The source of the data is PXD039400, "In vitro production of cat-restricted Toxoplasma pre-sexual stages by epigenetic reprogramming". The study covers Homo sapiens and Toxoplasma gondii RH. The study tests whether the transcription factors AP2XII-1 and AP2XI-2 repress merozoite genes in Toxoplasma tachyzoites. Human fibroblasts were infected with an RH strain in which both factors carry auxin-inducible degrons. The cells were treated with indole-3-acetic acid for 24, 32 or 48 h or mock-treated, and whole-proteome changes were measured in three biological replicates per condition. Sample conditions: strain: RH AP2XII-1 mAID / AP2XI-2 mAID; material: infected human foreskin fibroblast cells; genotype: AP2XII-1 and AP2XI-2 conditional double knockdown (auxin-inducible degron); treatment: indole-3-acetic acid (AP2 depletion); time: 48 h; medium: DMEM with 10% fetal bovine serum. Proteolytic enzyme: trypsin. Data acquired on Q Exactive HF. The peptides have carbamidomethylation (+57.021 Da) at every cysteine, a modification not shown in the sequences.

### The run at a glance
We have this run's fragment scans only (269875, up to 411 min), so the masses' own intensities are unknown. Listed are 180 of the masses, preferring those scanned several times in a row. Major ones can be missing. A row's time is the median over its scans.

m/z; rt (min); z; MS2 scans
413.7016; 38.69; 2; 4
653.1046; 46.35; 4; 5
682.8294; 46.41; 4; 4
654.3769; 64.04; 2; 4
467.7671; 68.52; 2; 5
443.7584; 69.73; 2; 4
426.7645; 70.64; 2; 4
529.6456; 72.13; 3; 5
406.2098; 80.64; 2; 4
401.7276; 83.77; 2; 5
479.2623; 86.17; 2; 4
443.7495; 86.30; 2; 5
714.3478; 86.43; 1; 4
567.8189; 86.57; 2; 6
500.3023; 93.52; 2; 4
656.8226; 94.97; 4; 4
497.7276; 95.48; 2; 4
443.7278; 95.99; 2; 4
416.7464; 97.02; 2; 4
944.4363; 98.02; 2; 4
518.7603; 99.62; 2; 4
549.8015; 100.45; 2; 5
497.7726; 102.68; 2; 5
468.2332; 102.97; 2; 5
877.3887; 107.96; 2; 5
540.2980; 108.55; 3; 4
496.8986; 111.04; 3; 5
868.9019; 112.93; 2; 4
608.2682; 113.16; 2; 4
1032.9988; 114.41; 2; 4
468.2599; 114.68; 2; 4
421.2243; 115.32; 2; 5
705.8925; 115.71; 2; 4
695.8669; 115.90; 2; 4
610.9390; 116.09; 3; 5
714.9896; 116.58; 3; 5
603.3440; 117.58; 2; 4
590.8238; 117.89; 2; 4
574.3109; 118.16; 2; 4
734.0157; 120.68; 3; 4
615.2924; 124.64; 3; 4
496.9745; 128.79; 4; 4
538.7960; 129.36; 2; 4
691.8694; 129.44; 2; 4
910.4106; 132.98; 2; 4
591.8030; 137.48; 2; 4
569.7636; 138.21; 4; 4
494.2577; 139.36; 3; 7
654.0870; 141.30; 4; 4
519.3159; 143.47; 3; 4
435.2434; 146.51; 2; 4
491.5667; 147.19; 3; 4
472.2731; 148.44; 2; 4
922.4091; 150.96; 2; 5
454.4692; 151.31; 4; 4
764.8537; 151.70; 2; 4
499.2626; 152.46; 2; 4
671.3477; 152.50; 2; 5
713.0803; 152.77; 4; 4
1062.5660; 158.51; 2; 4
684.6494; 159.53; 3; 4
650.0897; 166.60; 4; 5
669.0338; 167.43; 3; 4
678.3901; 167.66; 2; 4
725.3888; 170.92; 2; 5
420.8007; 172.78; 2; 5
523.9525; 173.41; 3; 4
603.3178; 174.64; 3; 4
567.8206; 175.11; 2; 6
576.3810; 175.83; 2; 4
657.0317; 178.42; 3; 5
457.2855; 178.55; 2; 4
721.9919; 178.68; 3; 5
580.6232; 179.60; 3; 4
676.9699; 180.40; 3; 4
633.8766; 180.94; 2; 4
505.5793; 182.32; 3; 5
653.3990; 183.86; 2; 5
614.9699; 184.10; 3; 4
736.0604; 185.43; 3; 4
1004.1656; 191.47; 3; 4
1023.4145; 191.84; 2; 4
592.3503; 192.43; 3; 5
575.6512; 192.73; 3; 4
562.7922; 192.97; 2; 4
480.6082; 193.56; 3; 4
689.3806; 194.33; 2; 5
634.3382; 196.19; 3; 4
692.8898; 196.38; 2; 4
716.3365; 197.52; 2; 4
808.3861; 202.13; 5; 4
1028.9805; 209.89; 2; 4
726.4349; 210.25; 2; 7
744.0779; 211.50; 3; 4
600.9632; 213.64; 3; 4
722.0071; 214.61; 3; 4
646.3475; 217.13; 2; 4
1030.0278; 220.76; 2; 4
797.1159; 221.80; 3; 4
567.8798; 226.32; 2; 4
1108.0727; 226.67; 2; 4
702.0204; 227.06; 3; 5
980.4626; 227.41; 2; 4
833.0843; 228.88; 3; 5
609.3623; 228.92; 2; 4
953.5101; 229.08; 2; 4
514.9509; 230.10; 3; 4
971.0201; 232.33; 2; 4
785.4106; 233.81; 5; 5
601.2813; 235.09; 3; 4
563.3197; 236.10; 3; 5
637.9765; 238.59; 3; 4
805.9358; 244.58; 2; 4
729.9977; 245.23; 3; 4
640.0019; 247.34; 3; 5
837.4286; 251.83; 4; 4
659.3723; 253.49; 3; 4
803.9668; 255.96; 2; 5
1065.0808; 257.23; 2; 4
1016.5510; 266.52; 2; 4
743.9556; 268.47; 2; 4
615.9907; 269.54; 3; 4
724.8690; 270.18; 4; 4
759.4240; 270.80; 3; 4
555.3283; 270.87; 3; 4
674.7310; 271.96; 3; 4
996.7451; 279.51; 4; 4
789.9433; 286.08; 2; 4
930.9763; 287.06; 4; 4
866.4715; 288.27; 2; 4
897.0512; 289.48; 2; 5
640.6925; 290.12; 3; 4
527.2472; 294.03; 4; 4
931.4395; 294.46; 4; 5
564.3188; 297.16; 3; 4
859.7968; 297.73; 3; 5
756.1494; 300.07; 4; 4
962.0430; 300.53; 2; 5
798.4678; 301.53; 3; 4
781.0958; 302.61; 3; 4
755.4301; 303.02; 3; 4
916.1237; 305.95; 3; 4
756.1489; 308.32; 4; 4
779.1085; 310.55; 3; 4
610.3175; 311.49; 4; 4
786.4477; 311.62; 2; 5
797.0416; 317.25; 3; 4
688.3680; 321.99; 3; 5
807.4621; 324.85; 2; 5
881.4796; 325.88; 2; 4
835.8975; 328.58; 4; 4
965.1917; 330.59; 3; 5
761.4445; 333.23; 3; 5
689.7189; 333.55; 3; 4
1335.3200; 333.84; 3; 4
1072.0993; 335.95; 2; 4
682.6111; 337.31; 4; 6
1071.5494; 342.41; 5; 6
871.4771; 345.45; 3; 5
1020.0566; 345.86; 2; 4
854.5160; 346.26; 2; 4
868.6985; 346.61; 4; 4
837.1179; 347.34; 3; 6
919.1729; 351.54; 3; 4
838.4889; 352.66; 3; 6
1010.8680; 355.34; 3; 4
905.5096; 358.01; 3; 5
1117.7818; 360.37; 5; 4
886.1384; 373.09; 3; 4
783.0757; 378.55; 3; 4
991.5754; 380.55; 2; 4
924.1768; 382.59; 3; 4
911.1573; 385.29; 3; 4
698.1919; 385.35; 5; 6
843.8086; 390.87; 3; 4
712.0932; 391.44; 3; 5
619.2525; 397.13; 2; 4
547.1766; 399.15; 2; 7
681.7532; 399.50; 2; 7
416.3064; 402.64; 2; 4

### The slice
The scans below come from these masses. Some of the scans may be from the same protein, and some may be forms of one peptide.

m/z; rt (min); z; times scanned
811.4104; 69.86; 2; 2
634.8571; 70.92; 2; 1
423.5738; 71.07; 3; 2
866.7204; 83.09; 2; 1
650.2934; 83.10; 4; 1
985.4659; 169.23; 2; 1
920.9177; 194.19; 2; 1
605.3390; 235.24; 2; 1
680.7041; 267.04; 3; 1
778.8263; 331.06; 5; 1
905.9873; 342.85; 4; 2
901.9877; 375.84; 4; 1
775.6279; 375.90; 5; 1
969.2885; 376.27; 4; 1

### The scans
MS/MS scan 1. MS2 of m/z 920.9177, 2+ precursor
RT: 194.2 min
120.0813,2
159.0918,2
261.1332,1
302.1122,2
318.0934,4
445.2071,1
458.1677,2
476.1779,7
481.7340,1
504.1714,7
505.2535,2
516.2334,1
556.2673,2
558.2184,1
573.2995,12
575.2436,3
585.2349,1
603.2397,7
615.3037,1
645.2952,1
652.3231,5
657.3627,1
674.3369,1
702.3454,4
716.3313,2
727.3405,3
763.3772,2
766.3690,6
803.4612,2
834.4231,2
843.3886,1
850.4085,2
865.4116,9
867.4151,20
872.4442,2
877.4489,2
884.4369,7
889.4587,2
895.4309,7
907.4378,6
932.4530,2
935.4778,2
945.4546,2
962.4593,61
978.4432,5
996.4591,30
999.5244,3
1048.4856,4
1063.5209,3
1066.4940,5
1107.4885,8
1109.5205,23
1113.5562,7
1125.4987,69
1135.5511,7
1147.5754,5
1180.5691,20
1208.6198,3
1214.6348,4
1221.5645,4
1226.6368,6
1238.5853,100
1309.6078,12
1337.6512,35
Explained peaks: y4 = 505.2535, y5 +F = 652.3231, y6 +N = 766.3690, y7 +T = 867.4151, y8 +E = 996.4591, y9 +E = 1125.4987, y10 +I = 1238.5853, y11 +V = 1337.6512, b3 +SDD = 318.0934, b4 +W = 504.1714, b5 +V = 603.2397, b6 +I = 716.3313, y8-H2O = 978.4432, y9-H2O = 1107.4885, y10-NH3 = 1221.5645, b5-H2O = 585.2349, a4 = 476.1779, a5 = 575.2436, int DW = 302.1122, imm(F) = 120.0813, imm(W) = 159.0918
Sequence: SDDWVIEETNFCLGR
Reliability: very strong
Runners-up: none
Protein: Uncharacterized protein (BN1205_052180, B9PYL9, Toxoplasma gondii)
Probable co-eluting peptide: FLGKPLGPPETTTLEAFPYEPEATR/3 at m/z 921.14, with y5 = 573.2995, y6 = 702.3454, y8 = 962.4593, y9 = 1109.5205, y10 = 1180.5691, y11 = 1309.6078

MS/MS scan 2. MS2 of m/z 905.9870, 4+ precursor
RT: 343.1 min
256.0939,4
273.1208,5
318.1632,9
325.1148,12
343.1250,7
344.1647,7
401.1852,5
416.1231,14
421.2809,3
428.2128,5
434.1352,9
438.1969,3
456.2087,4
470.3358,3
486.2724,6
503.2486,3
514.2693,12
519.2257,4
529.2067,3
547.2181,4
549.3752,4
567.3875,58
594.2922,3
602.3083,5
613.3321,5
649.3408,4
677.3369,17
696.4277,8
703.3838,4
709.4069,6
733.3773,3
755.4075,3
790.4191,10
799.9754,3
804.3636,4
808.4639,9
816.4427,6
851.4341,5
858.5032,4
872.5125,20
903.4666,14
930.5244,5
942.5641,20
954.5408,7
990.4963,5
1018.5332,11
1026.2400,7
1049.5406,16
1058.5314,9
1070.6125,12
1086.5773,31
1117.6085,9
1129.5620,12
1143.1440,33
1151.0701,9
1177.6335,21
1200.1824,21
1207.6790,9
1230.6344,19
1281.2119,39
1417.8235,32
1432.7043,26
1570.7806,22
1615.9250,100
Explained peaks: y4 = 470.3358, y5 +P = 567.3875, y6 +E = 696.4277, y8 +FV = 942.5641, y9 +Q = 1070.6125, y10 +H = 1207.6790, y12 +PL = 1417.8235, y12++ = 709.4069, y14 +PT = 1615.9250, y14++ = 808.4639, y15++ +K = 872.5125, y20++ = 1143.1440, y22++ +YI = 1281.2119, b4 = 434.1352, b5 +I = 547.2181, b21++ = 1151.0701, b3-H2O = 256.0939, b4-H2O = 416.1231, b5-H2O = 529.2067, a5 = 519.2257, int PVM(+15.99) = 344.1647, int PVM(+15.99)G = 401.1852, int PPLL = 421.2809, int PVM(+15.99)GL = 514.2693, int PVM(+15.99)GLY = 677.3369
Sequence: DGTCIPVM(+15.99)GLYILDVVDKPTPLHQFVEPPLLK
Reliability: strong
Runners-up: none
Protein: Uncharacterized protein (BN1205_052180, B9PYL9, Toxoplasma gondii)

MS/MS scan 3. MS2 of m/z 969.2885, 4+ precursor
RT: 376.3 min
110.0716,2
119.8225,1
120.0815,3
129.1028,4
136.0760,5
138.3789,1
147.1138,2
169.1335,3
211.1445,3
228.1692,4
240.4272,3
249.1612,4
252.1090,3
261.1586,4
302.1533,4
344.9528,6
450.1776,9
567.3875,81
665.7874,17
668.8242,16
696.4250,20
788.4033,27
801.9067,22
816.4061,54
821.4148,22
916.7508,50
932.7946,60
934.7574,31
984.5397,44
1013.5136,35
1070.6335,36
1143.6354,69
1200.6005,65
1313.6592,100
Relative to scan 2, the neutral mass is about 253.21 Da heavier. The peaks in common include that scan's y5, y6 and y9.
Explained peaks: y1 +K = 147.1138, y5 = 567.3875, y6 +E = 696.4250, y9 +QFV = 1070.6335, b7 = 816.4061, b11 = 1200.6005, b12 +L = 1313.6592, y1-H2O = 129.1028, int IP = 211.1445, int MGL = 302.1533, imm(H) = 110.0716, imm(F) = 120.0815, imm(Y) = 136.0760
Sequence: LRDGTCIPVMGLYILDVVDKPTPLHQFVEPPLLK
Reliability: weak
Runners-up: none
Protein: Uncharacterized protein (BN1205_052180, B9PYL9, Toxoplasma gondii), if the peptide is right

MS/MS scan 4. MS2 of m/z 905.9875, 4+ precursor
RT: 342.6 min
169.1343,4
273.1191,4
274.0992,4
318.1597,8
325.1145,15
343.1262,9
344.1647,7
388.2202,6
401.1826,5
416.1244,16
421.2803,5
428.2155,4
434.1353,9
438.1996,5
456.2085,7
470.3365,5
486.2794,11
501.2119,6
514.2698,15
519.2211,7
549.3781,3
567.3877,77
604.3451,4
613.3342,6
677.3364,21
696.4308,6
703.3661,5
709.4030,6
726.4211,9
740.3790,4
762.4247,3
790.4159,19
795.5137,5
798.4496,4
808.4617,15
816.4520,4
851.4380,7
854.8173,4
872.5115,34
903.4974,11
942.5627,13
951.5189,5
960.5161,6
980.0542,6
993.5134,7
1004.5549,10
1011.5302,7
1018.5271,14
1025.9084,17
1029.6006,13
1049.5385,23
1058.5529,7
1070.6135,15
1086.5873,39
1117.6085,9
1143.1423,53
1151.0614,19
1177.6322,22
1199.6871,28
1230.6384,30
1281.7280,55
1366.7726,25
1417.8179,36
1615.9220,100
The same precursor as scan 2. The peaks in common include that scan's y8, y9, y12, y12++, y14, y14++, y15++ and y20++.
Explained peaks: y4 = 470.3365, y5 +P = 567.3877, y6 +E = 696.4308, y8 +FV = 942.5627, y9 +Q = 1070.6135, y10++ +H = 604.3451, y12 +PL = 1417.8179, y12++ = 709.4030, y14 +PT = 1615.9220, y14++ = 808.4617, y15++ +K = 872.5115, y19++ = 1086.5873, y20++ +L = 1143.1423, y20+++ = 762.4247, y21++ +I = 1199.6871, b3 +DGT = 274.0992, b4 +C = 434.1353, b21++ = 1151.0614, b4-H2O = 416.1244, int PVM(+15.99) = 344.1647, int PVM(+15.99)G = 401.1826, int PPLL = 421.2803, int PVM(+15.99)GL = 514.2698
Sequence: DGTCIPVM(+15.99)GLYILDVVDKPTPLHQFVEPPLLK
Reliability: strong
Runners-up: none
Protein: Uncharacterized protein (BN1205_052180, B9PYL9, Toxoplasma gondii)

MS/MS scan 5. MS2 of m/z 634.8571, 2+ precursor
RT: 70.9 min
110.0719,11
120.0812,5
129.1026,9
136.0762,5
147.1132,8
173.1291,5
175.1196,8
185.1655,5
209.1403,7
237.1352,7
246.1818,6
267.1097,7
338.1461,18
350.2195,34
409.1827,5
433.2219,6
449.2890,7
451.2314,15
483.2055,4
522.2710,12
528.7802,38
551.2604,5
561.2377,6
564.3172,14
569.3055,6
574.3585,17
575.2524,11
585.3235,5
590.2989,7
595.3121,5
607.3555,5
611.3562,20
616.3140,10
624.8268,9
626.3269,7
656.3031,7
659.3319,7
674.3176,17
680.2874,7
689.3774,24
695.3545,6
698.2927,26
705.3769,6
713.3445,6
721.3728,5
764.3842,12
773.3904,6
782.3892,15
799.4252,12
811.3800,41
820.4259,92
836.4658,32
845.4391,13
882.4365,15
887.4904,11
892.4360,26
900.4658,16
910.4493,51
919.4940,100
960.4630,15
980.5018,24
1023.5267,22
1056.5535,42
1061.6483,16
Explained peaks: y1 +K = 147.1132, y2 +V = 246.1818, y5 +SQL = 574.3585, y7 +MD = 820.4259, y8 +V = 919.4940, y9 +H = 1056.5535, y9++ = 528.7802, y10++ +L = 585.3235, b3 +VLH = 350.2195, b4 +V = 449.2890, b6 +MD = 695.3545, b7 +S = 782.3892, b8 +Q = 910.4493, b9 +L = 1023.5267, y1-H2O = 129.1026, b7-H2O = 764.3842, b8-H2O = 892.4360, a2 = 185.1655, int HV-CO = 209.1403, int HV = 237.1352, int HVMD = 483.2055, imm(H) = 110.0719
Sequence: VLHVMDSQLVK
Reliability: very strong
Runners-up: none
Protein: Uncharacterized protein (BN1205_052180, B9PYL9, Toxoplasma gondii)

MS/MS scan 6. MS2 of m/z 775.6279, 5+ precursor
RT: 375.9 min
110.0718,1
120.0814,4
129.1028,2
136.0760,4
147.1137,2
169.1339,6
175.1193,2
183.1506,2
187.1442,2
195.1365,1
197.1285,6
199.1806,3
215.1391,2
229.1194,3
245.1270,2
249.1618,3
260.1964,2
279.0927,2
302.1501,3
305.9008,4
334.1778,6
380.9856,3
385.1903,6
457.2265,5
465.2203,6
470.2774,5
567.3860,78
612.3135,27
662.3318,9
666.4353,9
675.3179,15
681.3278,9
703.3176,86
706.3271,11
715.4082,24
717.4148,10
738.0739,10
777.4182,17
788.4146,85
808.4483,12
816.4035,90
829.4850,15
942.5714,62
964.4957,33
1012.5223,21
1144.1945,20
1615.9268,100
Compared with scan 4, this peptide measures about 253.18 Da heavier. Recurring here: that scan's y5, y8 and y14.
Explained peaks: y1 +K = 147.1137, y2 +L = 260.1964, y3++ +L = 187.1442, y5 +PP = 567.3860, y8 +FVE = 942.5714, y14 = 1615.9268, b6 = 703.3176, b7 +I = 816.4035, b8++ +P = 457.2265, b9 +V = 1012.5223, y1-H2O = 129.1028, int PV-CO = 169.1339, int PV = 197.1285, int LD = 229.1194, int GLY = 334.1778, int PVMG = 385.1903, imm(H) = 110.0718, imm(F) = 120.0814, imm(Y) = 136.0760
Sequence: LRDGTCIPVMGLYILDVVDKPTPLHQFVEPPLLK
Reliability: strong
Runners-up: none
Protein: Uncharacterized protein (BN1205_052180, B9PYL9, Toxoplasma gondii)

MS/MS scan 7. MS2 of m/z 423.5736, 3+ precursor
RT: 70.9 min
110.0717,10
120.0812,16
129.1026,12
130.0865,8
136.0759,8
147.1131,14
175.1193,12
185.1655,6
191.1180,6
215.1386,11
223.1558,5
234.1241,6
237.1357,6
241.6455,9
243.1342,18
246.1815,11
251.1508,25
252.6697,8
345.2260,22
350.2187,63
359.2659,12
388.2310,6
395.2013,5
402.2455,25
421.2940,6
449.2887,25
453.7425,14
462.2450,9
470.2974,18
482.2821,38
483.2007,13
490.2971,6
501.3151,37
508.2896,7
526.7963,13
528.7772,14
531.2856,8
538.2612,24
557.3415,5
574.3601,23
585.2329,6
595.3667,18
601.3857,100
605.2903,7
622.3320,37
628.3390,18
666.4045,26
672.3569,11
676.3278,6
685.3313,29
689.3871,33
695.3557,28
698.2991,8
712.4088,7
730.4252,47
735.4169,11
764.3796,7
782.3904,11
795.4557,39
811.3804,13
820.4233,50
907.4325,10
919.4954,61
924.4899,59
The same neutral mass as scan 5, in a different charge state and at about the same time. Shared peaks include scan 5's b6, b7, y1, y2, y5, y7, y8 and y9++.
Explained peaks: y1 +K = 147.1131, y2 +V = 246.1815, y3 +L = 359.2659, y5 +SQ = 574.3601, y6 +D = 689.3871, y7 +M = 820.4233, y8 +V = 919.4954, y9++ +H = 528.7772, b3 +VLH = 350.2187, b4 +V = 449.2887, b6 +MD = 695.3557, b7 +S = 782.3904, y1-H2O = 129.1026, y1-NH3 = 130.0865, y4-NH3 = 470.2974, y6-NH3 = 672.3569, b7-H2O = 764.3796, a2 = 185.1655, a4 = 421.2940, int HVMD = 483.2007, imm(H) = 110.0717
Sequence: VLHVMDSQLVK
Reliability: very strong
Runners-up: none
Protein: Uncharacterized protein (BN1205_052180, B9PYL9, Toxoplasma gondii)

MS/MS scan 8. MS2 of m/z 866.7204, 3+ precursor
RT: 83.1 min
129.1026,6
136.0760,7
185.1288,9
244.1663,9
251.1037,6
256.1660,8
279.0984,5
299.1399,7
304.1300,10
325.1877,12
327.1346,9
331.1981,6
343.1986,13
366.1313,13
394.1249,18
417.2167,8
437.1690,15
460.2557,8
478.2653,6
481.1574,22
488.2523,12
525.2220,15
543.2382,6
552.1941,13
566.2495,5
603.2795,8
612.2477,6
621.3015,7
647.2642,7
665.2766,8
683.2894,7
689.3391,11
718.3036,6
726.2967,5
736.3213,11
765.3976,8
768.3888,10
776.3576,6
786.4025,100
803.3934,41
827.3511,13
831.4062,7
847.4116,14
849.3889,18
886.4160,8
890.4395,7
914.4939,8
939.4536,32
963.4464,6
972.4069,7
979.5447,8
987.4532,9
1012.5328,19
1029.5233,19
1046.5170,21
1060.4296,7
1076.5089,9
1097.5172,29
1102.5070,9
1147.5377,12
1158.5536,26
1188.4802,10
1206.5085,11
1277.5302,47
Explained peaks: y2 +PK = 244.1663, y3 +S = 331.1981, y7 = 689.3391, y8 +P = 786.4025, y9 +K = 914.4939, y10 +D = 1029.5233, y11 +E = 1158.5536, y16++ = 886.4160, b5 = 726.2967, b6 +T = 827.3511, b9 +YSE = 1206.5085, b10 +A = 1277.5302, y1-H2O = 129.1026, y8-H2O = 768.3888, b7-H2O = 972.4069, b9-H2O = 1188.4802, int PSAEAS = 543.2382, imm(Y) = 136.0760
Sequence: WTWDHTYSEAYEDKPSAEASPK
Reliability: very strong
Runners-up: none
Protein: Uncharacterized protein (BN1205_052180, B9PYL9, Toxoplasma gondii)

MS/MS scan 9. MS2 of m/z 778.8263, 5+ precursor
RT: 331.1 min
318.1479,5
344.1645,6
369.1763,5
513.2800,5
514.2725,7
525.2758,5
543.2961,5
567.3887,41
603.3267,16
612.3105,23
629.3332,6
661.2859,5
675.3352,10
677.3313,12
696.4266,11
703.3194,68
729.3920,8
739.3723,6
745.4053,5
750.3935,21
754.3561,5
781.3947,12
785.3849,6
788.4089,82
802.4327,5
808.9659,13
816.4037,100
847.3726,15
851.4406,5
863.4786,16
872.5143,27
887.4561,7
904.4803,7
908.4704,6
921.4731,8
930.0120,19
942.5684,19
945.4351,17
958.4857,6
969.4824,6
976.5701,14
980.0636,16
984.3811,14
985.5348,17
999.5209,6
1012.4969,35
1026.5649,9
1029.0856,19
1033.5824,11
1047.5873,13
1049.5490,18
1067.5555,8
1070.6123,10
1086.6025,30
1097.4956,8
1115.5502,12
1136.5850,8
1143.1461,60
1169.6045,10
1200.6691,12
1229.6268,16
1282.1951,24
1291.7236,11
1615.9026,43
Relative to scan 6, the neutral mass is about 15.99 Da heavier. Recurring here: scan 6's b6, b7, y5, y8 and y14.
Explained peaks: y5 = 567.3887, y6 +E = 696.4266, y8 +FV = 942.5684, y9 +Q = 1070.6123, y14 = 1615.9026, y15++ +K = 872.5143, y16++ +D = 930.0120, y18++ +VV = 1029.0856, y19++ +D = 1086.6025, y20++ +L = 1143.1461, b5 = 543.2961, b6 +C = 703.3194, b7 +I = 816.4037, b5-H2O = 525.2758, b15-NH3++ = 851.4406, b16-H2O++ = 908.4704, b17-NH3++ = 958.4857, a7 = 788.4089, int M(+15.99)GL = 318.1479, int PVM(+15.99) = 344.1645, int PVM(+15.99)GLY = 677.3313
Sequence: LRDGTCIPVM(+15.99)GLYILDVVDKPTPLHQFVEPPLLK
Reliability: strong
Runners-up: none
Protein: Uncharacterized protein (BN1205_052180, B9PYL9, Toxoplasma gondii)

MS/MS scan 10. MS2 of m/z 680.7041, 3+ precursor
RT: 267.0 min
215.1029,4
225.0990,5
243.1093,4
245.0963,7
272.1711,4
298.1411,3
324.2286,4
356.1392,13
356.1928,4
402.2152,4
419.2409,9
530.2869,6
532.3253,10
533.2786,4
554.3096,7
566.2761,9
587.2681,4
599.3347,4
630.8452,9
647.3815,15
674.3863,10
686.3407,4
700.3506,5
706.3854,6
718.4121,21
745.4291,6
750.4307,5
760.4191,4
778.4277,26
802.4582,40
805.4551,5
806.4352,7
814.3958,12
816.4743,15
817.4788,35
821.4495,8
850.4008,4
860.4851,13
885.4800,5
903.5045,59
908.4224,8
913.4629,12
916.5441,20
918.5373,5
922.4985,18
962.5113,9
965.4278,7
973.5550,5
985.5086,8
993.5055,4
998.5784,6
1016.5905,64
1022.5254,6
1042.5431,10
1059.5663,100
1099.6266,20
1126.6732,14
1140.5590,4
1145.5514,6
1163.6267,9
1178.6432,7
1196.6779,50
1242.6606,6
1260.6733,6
Explained peaks: y13++ = 806.4352, b2 +DV = 215.1029, b5 +TLT = 530.2869, b9 = 1059.5663, b3-H2O = 298.1411, b9-NH3 = 1042.5431
Sequence: DVTLTREMITLSFRTTR
Reliability: very weak
Runners-up: none
Protein: Contactin-associated protein-like 3B (CNTNAP3B, Q96NU0, Homo sapiens) (or a close relative), if the peptide is right
Probable co-eluting peptide: SHMPLLVPM(+15.99)LTGNVLFPR/3 at m/z 680.04, with b2 = 225.0990, y2 = 272.1711, b3 = 356.1392, y3 = 419.2409, y4 = 532.3253, b5 = 566.2761, b7 = 778.4277, y7 = 802.4582, y8 = 903.5045, y9 = 1016.5905, y10 = 1163.6267, y11 = 1260.6733

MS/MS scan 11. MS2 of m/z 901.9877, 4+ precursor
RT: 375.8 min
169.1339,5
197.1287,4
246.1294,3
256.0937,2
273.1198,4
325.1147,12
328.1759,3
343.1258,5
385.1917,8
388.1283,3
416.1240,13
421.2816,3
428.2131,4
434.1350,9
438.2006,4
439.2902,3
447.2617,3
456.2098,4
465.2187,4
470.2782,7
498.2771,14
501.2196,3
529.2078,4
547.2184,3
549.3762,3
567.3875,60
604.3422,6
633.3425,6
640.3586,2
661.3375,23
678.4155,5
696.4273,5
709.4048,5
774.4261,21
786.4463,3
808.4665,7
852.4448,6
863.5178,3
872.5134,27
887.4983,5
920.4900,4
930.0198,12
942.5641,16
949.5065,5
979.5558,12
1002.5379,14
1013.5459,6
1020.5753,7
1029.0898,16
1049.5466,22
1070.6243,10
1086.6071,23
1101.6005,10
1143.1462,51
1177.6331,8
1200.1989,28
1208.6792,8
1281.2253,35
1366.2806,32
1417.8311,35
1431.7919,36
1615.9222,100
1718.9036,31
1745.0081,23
Compared with scan 2, this peptide measures about 16.00 Da lighter. Recurring here: scan 2's y9, y12, y12++, y14, y14++, y15++, y20++ and y22++.
Explained peaks: y5 = 567.3875, y6 +E = 696.4273, y8 +FV = 942.5641, y9 +Q = 1070.6243, y10++ +H = 604.3422, y12 +PL = 1417.8311, y12++ = 709.4048, y14 +PT = 1615.9222, y14++ = 808.4665, y15++ +K = 872.5134, y16++ +D = 930.0198, y17++ +V = 979.5558, y18++ +V = 1029.0898, y19++ +D = 1086.6071, y20++ +L = 1143.1462, y22++ +YI = 1281.2253, y24++ +GL = 1366.2806, y25++ +M = 1431.7919, b4 = 434.1350, b5 +I = 547.2184, y6-H2O = 678.4155, y15-H2O++ = 863.5178, y18-NH3++ = 1020.5753, b3-H2O = 256.0937, b4-H2O = 416.1240, b5-H2O = 529.2078, int PV-CO = 169.1339, int PV = 197.1287, int PVMG = 385.1917, int PPLL = 421.2816, int GLYI = 447.2617, int MGLY = 465.2187, int PVMGL = 498.2771, int PVMGLY = 661.3375
Sequence: DGTCIPVMGLYILDVVDKPTPLHQFVEPPLLK
Reliability: very strong
Runners-up: none
Protein: Uncharacterized protein (BN1205_052180, B9PYL9, Toxoplasma gondii)

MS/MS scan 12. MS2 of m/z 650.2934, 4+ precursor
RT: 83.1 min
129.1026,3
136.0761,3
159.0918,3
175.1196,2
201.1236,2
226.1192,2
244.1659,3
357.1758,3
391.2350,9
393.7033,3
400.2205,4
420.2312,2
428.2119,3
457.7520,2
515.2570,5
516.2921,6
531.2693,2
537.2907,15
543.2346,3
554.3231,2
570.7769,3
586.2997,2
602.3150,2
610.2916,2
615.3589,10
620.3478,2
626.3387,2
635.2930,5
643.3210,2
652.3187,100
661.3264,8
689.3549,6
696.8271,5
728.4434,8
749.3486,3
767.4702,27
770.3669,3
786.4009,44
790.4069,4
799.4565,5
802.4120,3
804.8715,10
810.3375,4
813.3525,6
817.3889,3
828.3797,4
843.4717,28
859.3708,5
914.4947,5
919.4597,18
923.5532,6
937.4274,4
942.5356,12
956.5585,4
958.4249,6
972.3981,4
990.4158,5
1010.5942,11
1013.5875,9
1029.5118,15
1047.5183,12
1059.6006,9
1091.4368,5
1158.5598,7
The same neutral mass as scan 8, at another charge and at about the same time. Shared peaks include that scan's y2, y7, y8, y9, y10 and y11.
Explained peaks: y2 +PK = 244.1659, y5 +EAS = 531.2693, y6 +A = 602.3150, y7 +S = 689.3549, y8 +P = 786.4009, y8++ = 393.7033, y9 +K = 914.4947, y9++ = 457.7520, y10 +D = 1029.5118, y10++ = 515.2570, y11 +E = 1158.5598, y12++ +Y = 661.3264, y13++ +A = 696.8271, y15++ +SE = 804.8715, b7 = 990.4158, y1-H2O = 129.1026, y11-H2O++ = 570.7769, y12-H2O++ = 652.3187, b7-H2O = 972.3981, int DKPS = 428.2119, imm(Y) = 136.0761, imm(W) = 159.0918
Sequence: WTWDHTYSEAYEDKPSAEASPK
Reliability: very strong
Runners-up: none
Protein: Uncharacterized protein (BN1205_052180, B9PYL9, Toxoplasma gondii)

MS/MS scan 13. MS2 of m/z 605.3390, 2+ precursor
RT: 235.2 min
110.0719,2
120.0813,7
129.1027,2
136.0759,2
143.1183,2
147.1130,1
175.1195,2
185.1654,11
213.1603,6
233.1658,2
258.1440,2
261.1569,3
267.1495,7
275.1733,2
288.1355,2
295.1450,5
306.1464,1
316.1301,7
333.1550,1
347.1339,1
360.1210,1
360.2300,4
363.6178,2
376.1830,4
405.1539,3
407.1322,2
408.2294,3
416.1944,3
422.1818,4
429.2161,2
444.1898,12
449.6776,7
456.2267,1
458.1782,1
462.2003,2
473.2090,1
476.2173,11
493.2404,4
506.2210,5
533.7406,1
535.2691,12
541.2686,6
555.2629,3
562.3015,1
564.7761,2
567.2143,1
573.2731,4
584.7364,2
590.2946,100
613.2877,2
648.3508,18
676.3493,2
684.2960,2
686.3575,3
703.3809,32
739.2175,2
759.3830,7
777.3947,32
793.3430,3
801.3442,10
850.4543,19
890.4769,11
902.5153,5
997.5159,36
Explained peaks: y1 +K = 147.1130, y6 = 590.2946, y7 +L = 703.3809, y8 +F = 850.4543, y9 +F = 997.5159, b2 +LV = 213.1603, b3 +F = 360.2300, y1-H2O = 129.1027, y6-NH3 = 573.2731, y7-NH3 = 686.3575, a2 = 185.1654, int FF-CO = 267.1495, int FF = 295.1450, int FFL = 408.2294, imm(F) = 120.0813
Sequence: LVFFLNSGNAK
Reliability: strong
Runners-up: none
Protein: Contactin-associated protein-like 3B (CNTNAP3B, Q96NU0, Homo sapiens) (or a close relative)

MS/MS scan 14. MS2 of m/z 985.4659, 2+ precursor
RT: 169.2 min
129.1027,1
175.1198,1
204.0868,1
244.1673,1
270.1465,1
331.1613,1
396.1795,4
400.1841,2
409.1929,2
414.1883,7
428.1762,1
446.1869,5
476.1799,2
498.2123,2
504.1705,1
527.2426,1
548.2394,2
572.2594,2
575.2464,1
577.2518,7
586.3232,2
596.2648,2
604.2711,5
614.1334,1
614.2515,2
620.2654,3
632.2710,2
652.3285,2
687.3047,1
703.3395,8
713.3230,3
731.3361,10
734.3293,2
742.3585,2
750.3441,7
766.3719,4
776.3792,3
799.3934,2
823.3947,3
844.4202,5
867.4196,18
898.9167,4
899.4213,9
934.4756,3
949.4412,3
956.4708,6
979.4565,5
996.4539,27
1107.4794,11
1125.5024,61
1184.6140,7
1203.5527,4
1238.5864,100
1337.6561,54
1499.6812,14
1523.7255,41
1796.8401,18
Explained peaks: y1 +R = 175.1198, y5 = 652.3285, y6 +N = 766.3719, y7 +T = 867.4196, y8 +E = 996.4539, y9 +E = 1125.5024, y10 +I = 1238.5864, y11 +V = 1337.6561, y12 +W = 1523.7255, b3 +KSD = 331.1613, b4 +D = 446.1869, b5 +W = 632.2710, b6 +V = 731.3361, b7 +I = 844.4202, b10 +EET = 1203.5527, y9-H2O = 1107.4794, b4-H2O = 428.1762, b5-H2O = 614.2515, b6-H2O = 713.3230, a5 = 604.2711, a6 = 703.3395, int SDDW = 504.1705
Sequence: KSDDWVIEETNFCLGR at M+1
Reliability: very strong
Runners-up: none
Protein: Uncharacterized protein (BN1205_052180, B9PYL9, Toxoplasma gondii)

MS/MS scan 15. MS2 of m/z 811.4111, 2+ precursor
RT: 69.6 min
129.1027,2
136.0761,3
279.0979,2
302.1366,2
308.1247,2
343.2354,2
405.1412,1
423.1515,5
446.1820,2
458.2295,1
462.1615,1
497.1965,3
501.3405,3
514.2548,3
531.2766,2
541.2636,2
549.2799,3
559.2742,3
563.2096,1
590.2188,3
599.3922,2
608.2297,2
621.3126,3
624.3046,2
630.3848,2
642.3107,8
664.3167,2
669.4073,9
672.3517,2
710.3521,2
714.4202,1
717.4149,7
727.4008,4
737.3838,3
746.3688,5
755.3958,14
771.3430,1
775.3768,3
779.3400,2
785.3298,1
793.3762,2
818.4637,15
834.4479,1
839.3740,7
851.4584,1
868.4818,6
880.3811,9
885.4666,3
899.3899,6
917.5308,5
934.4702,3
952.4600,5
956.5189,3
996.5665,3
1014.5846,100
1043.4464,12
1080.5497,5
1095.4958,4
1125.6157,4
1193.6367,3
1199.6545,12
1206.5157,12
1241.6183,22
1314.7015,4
Explained peaks: y4 = 501.3405, y5 +E = 630.3848, y6 +S = 717.4149, y7 +T = 818.4637, y8 +V = 917.5308, y9 +P = 1014.5846, y11 +GQ = 1199.6545, y12 +D = 1314.7015, b3 +SGY = 308.1247, b4 +D = 423.1515, b6 +GQ = 608.2297, y1-H2O = 129.1027, y9-H2O = 996.5665, y10-NH3 = 1125.6157, b4-H2O = 405.1412, b5-H2O = 462.1615, b6-H2O = 590.2188, int YD = 279.0979, int PVTSE = 514.2548, int PVTSEQ = 642.3107, imm(Y) = 136.0761
Sequence: SGYDGQPVTSEQLIK
Reliability: very strong
Runners-up: none
Protein: Uncharacterized protein (BN1205_052180, B9PYL9, Toxoplasma gondii)

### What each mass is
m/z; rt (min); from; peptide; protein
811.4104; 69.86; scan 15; SGYDGQPVTSEQLIK; Uncharacterized protein (B9PYL9)
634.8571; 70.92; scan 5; VLHVMDSQLVK; Uncharacterized protein (B9PYL9)
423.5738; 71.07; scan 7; VLHVMDSQLVK; Uncharacterized protein (B9PYL9)
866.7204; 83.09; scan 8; WTWDHTYSEAYEDKPSAEASPK; Uncharacterized protein (B9PYL9)
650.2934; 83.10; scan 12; WTWDHTYSEAYEDKPSAEASPK; Uncharacterized protein (B9PYL9)
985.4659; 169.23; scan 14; KSDDWVIEETNFCLGR at M+1; Uncharacterized protein (B9PYL9)
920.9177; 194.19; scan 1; SDDWVIEETNFCLGR; Uncharacterized protein (B9PYL9)
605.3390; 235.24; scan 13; LVFFLNSGNAK; CNTNAP3B (or a close relative)
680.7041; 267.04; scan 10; DVTLTREMITLSFRTTR (only a guess); CNTNAP3B (or a close relative), if the peptide is right
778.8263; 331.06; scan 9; LRDGTCIPVM(+15.99)GLYILDVVDKPTPLHQFVEPPLLK; Uncharacterized protein (B9PYL9)
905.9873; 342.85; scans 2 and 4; DGTCIPVM(+15.99)GLYILDVVDKPTPLHQFVEPPLLK; Uncharacterized protein (B9PYL9)
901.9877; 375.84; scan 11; DGTCIPVMGLYILDVVDKPTPLHQFVEPPLLK; Uncharacterized protein (B9PYL9)
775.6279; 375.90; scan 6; LRDGTCIPVMGLYILDVVDKPTPLHQFVEPPLLK; Uncharacterized protein (B9PYL9)
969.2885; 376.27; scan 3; LRDGTCIPVMGLYILDVVDKPTPLHQFVEPPLLK (uncertain); Uncharacterized protein (B9PYL9), if the peptide is right

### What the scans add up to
- Scans 1, 2, 4, 5, 6, 7, 8, 9, 11, 12, 14 and 15: 7 peptides of Uncharacterized protein (BN1205_052180, B9PYL9, Toxoplasma gondii). These scans cover residues 41-71, 87-97 and 102-157 of its 159 residues. Scan 3 may belong here too.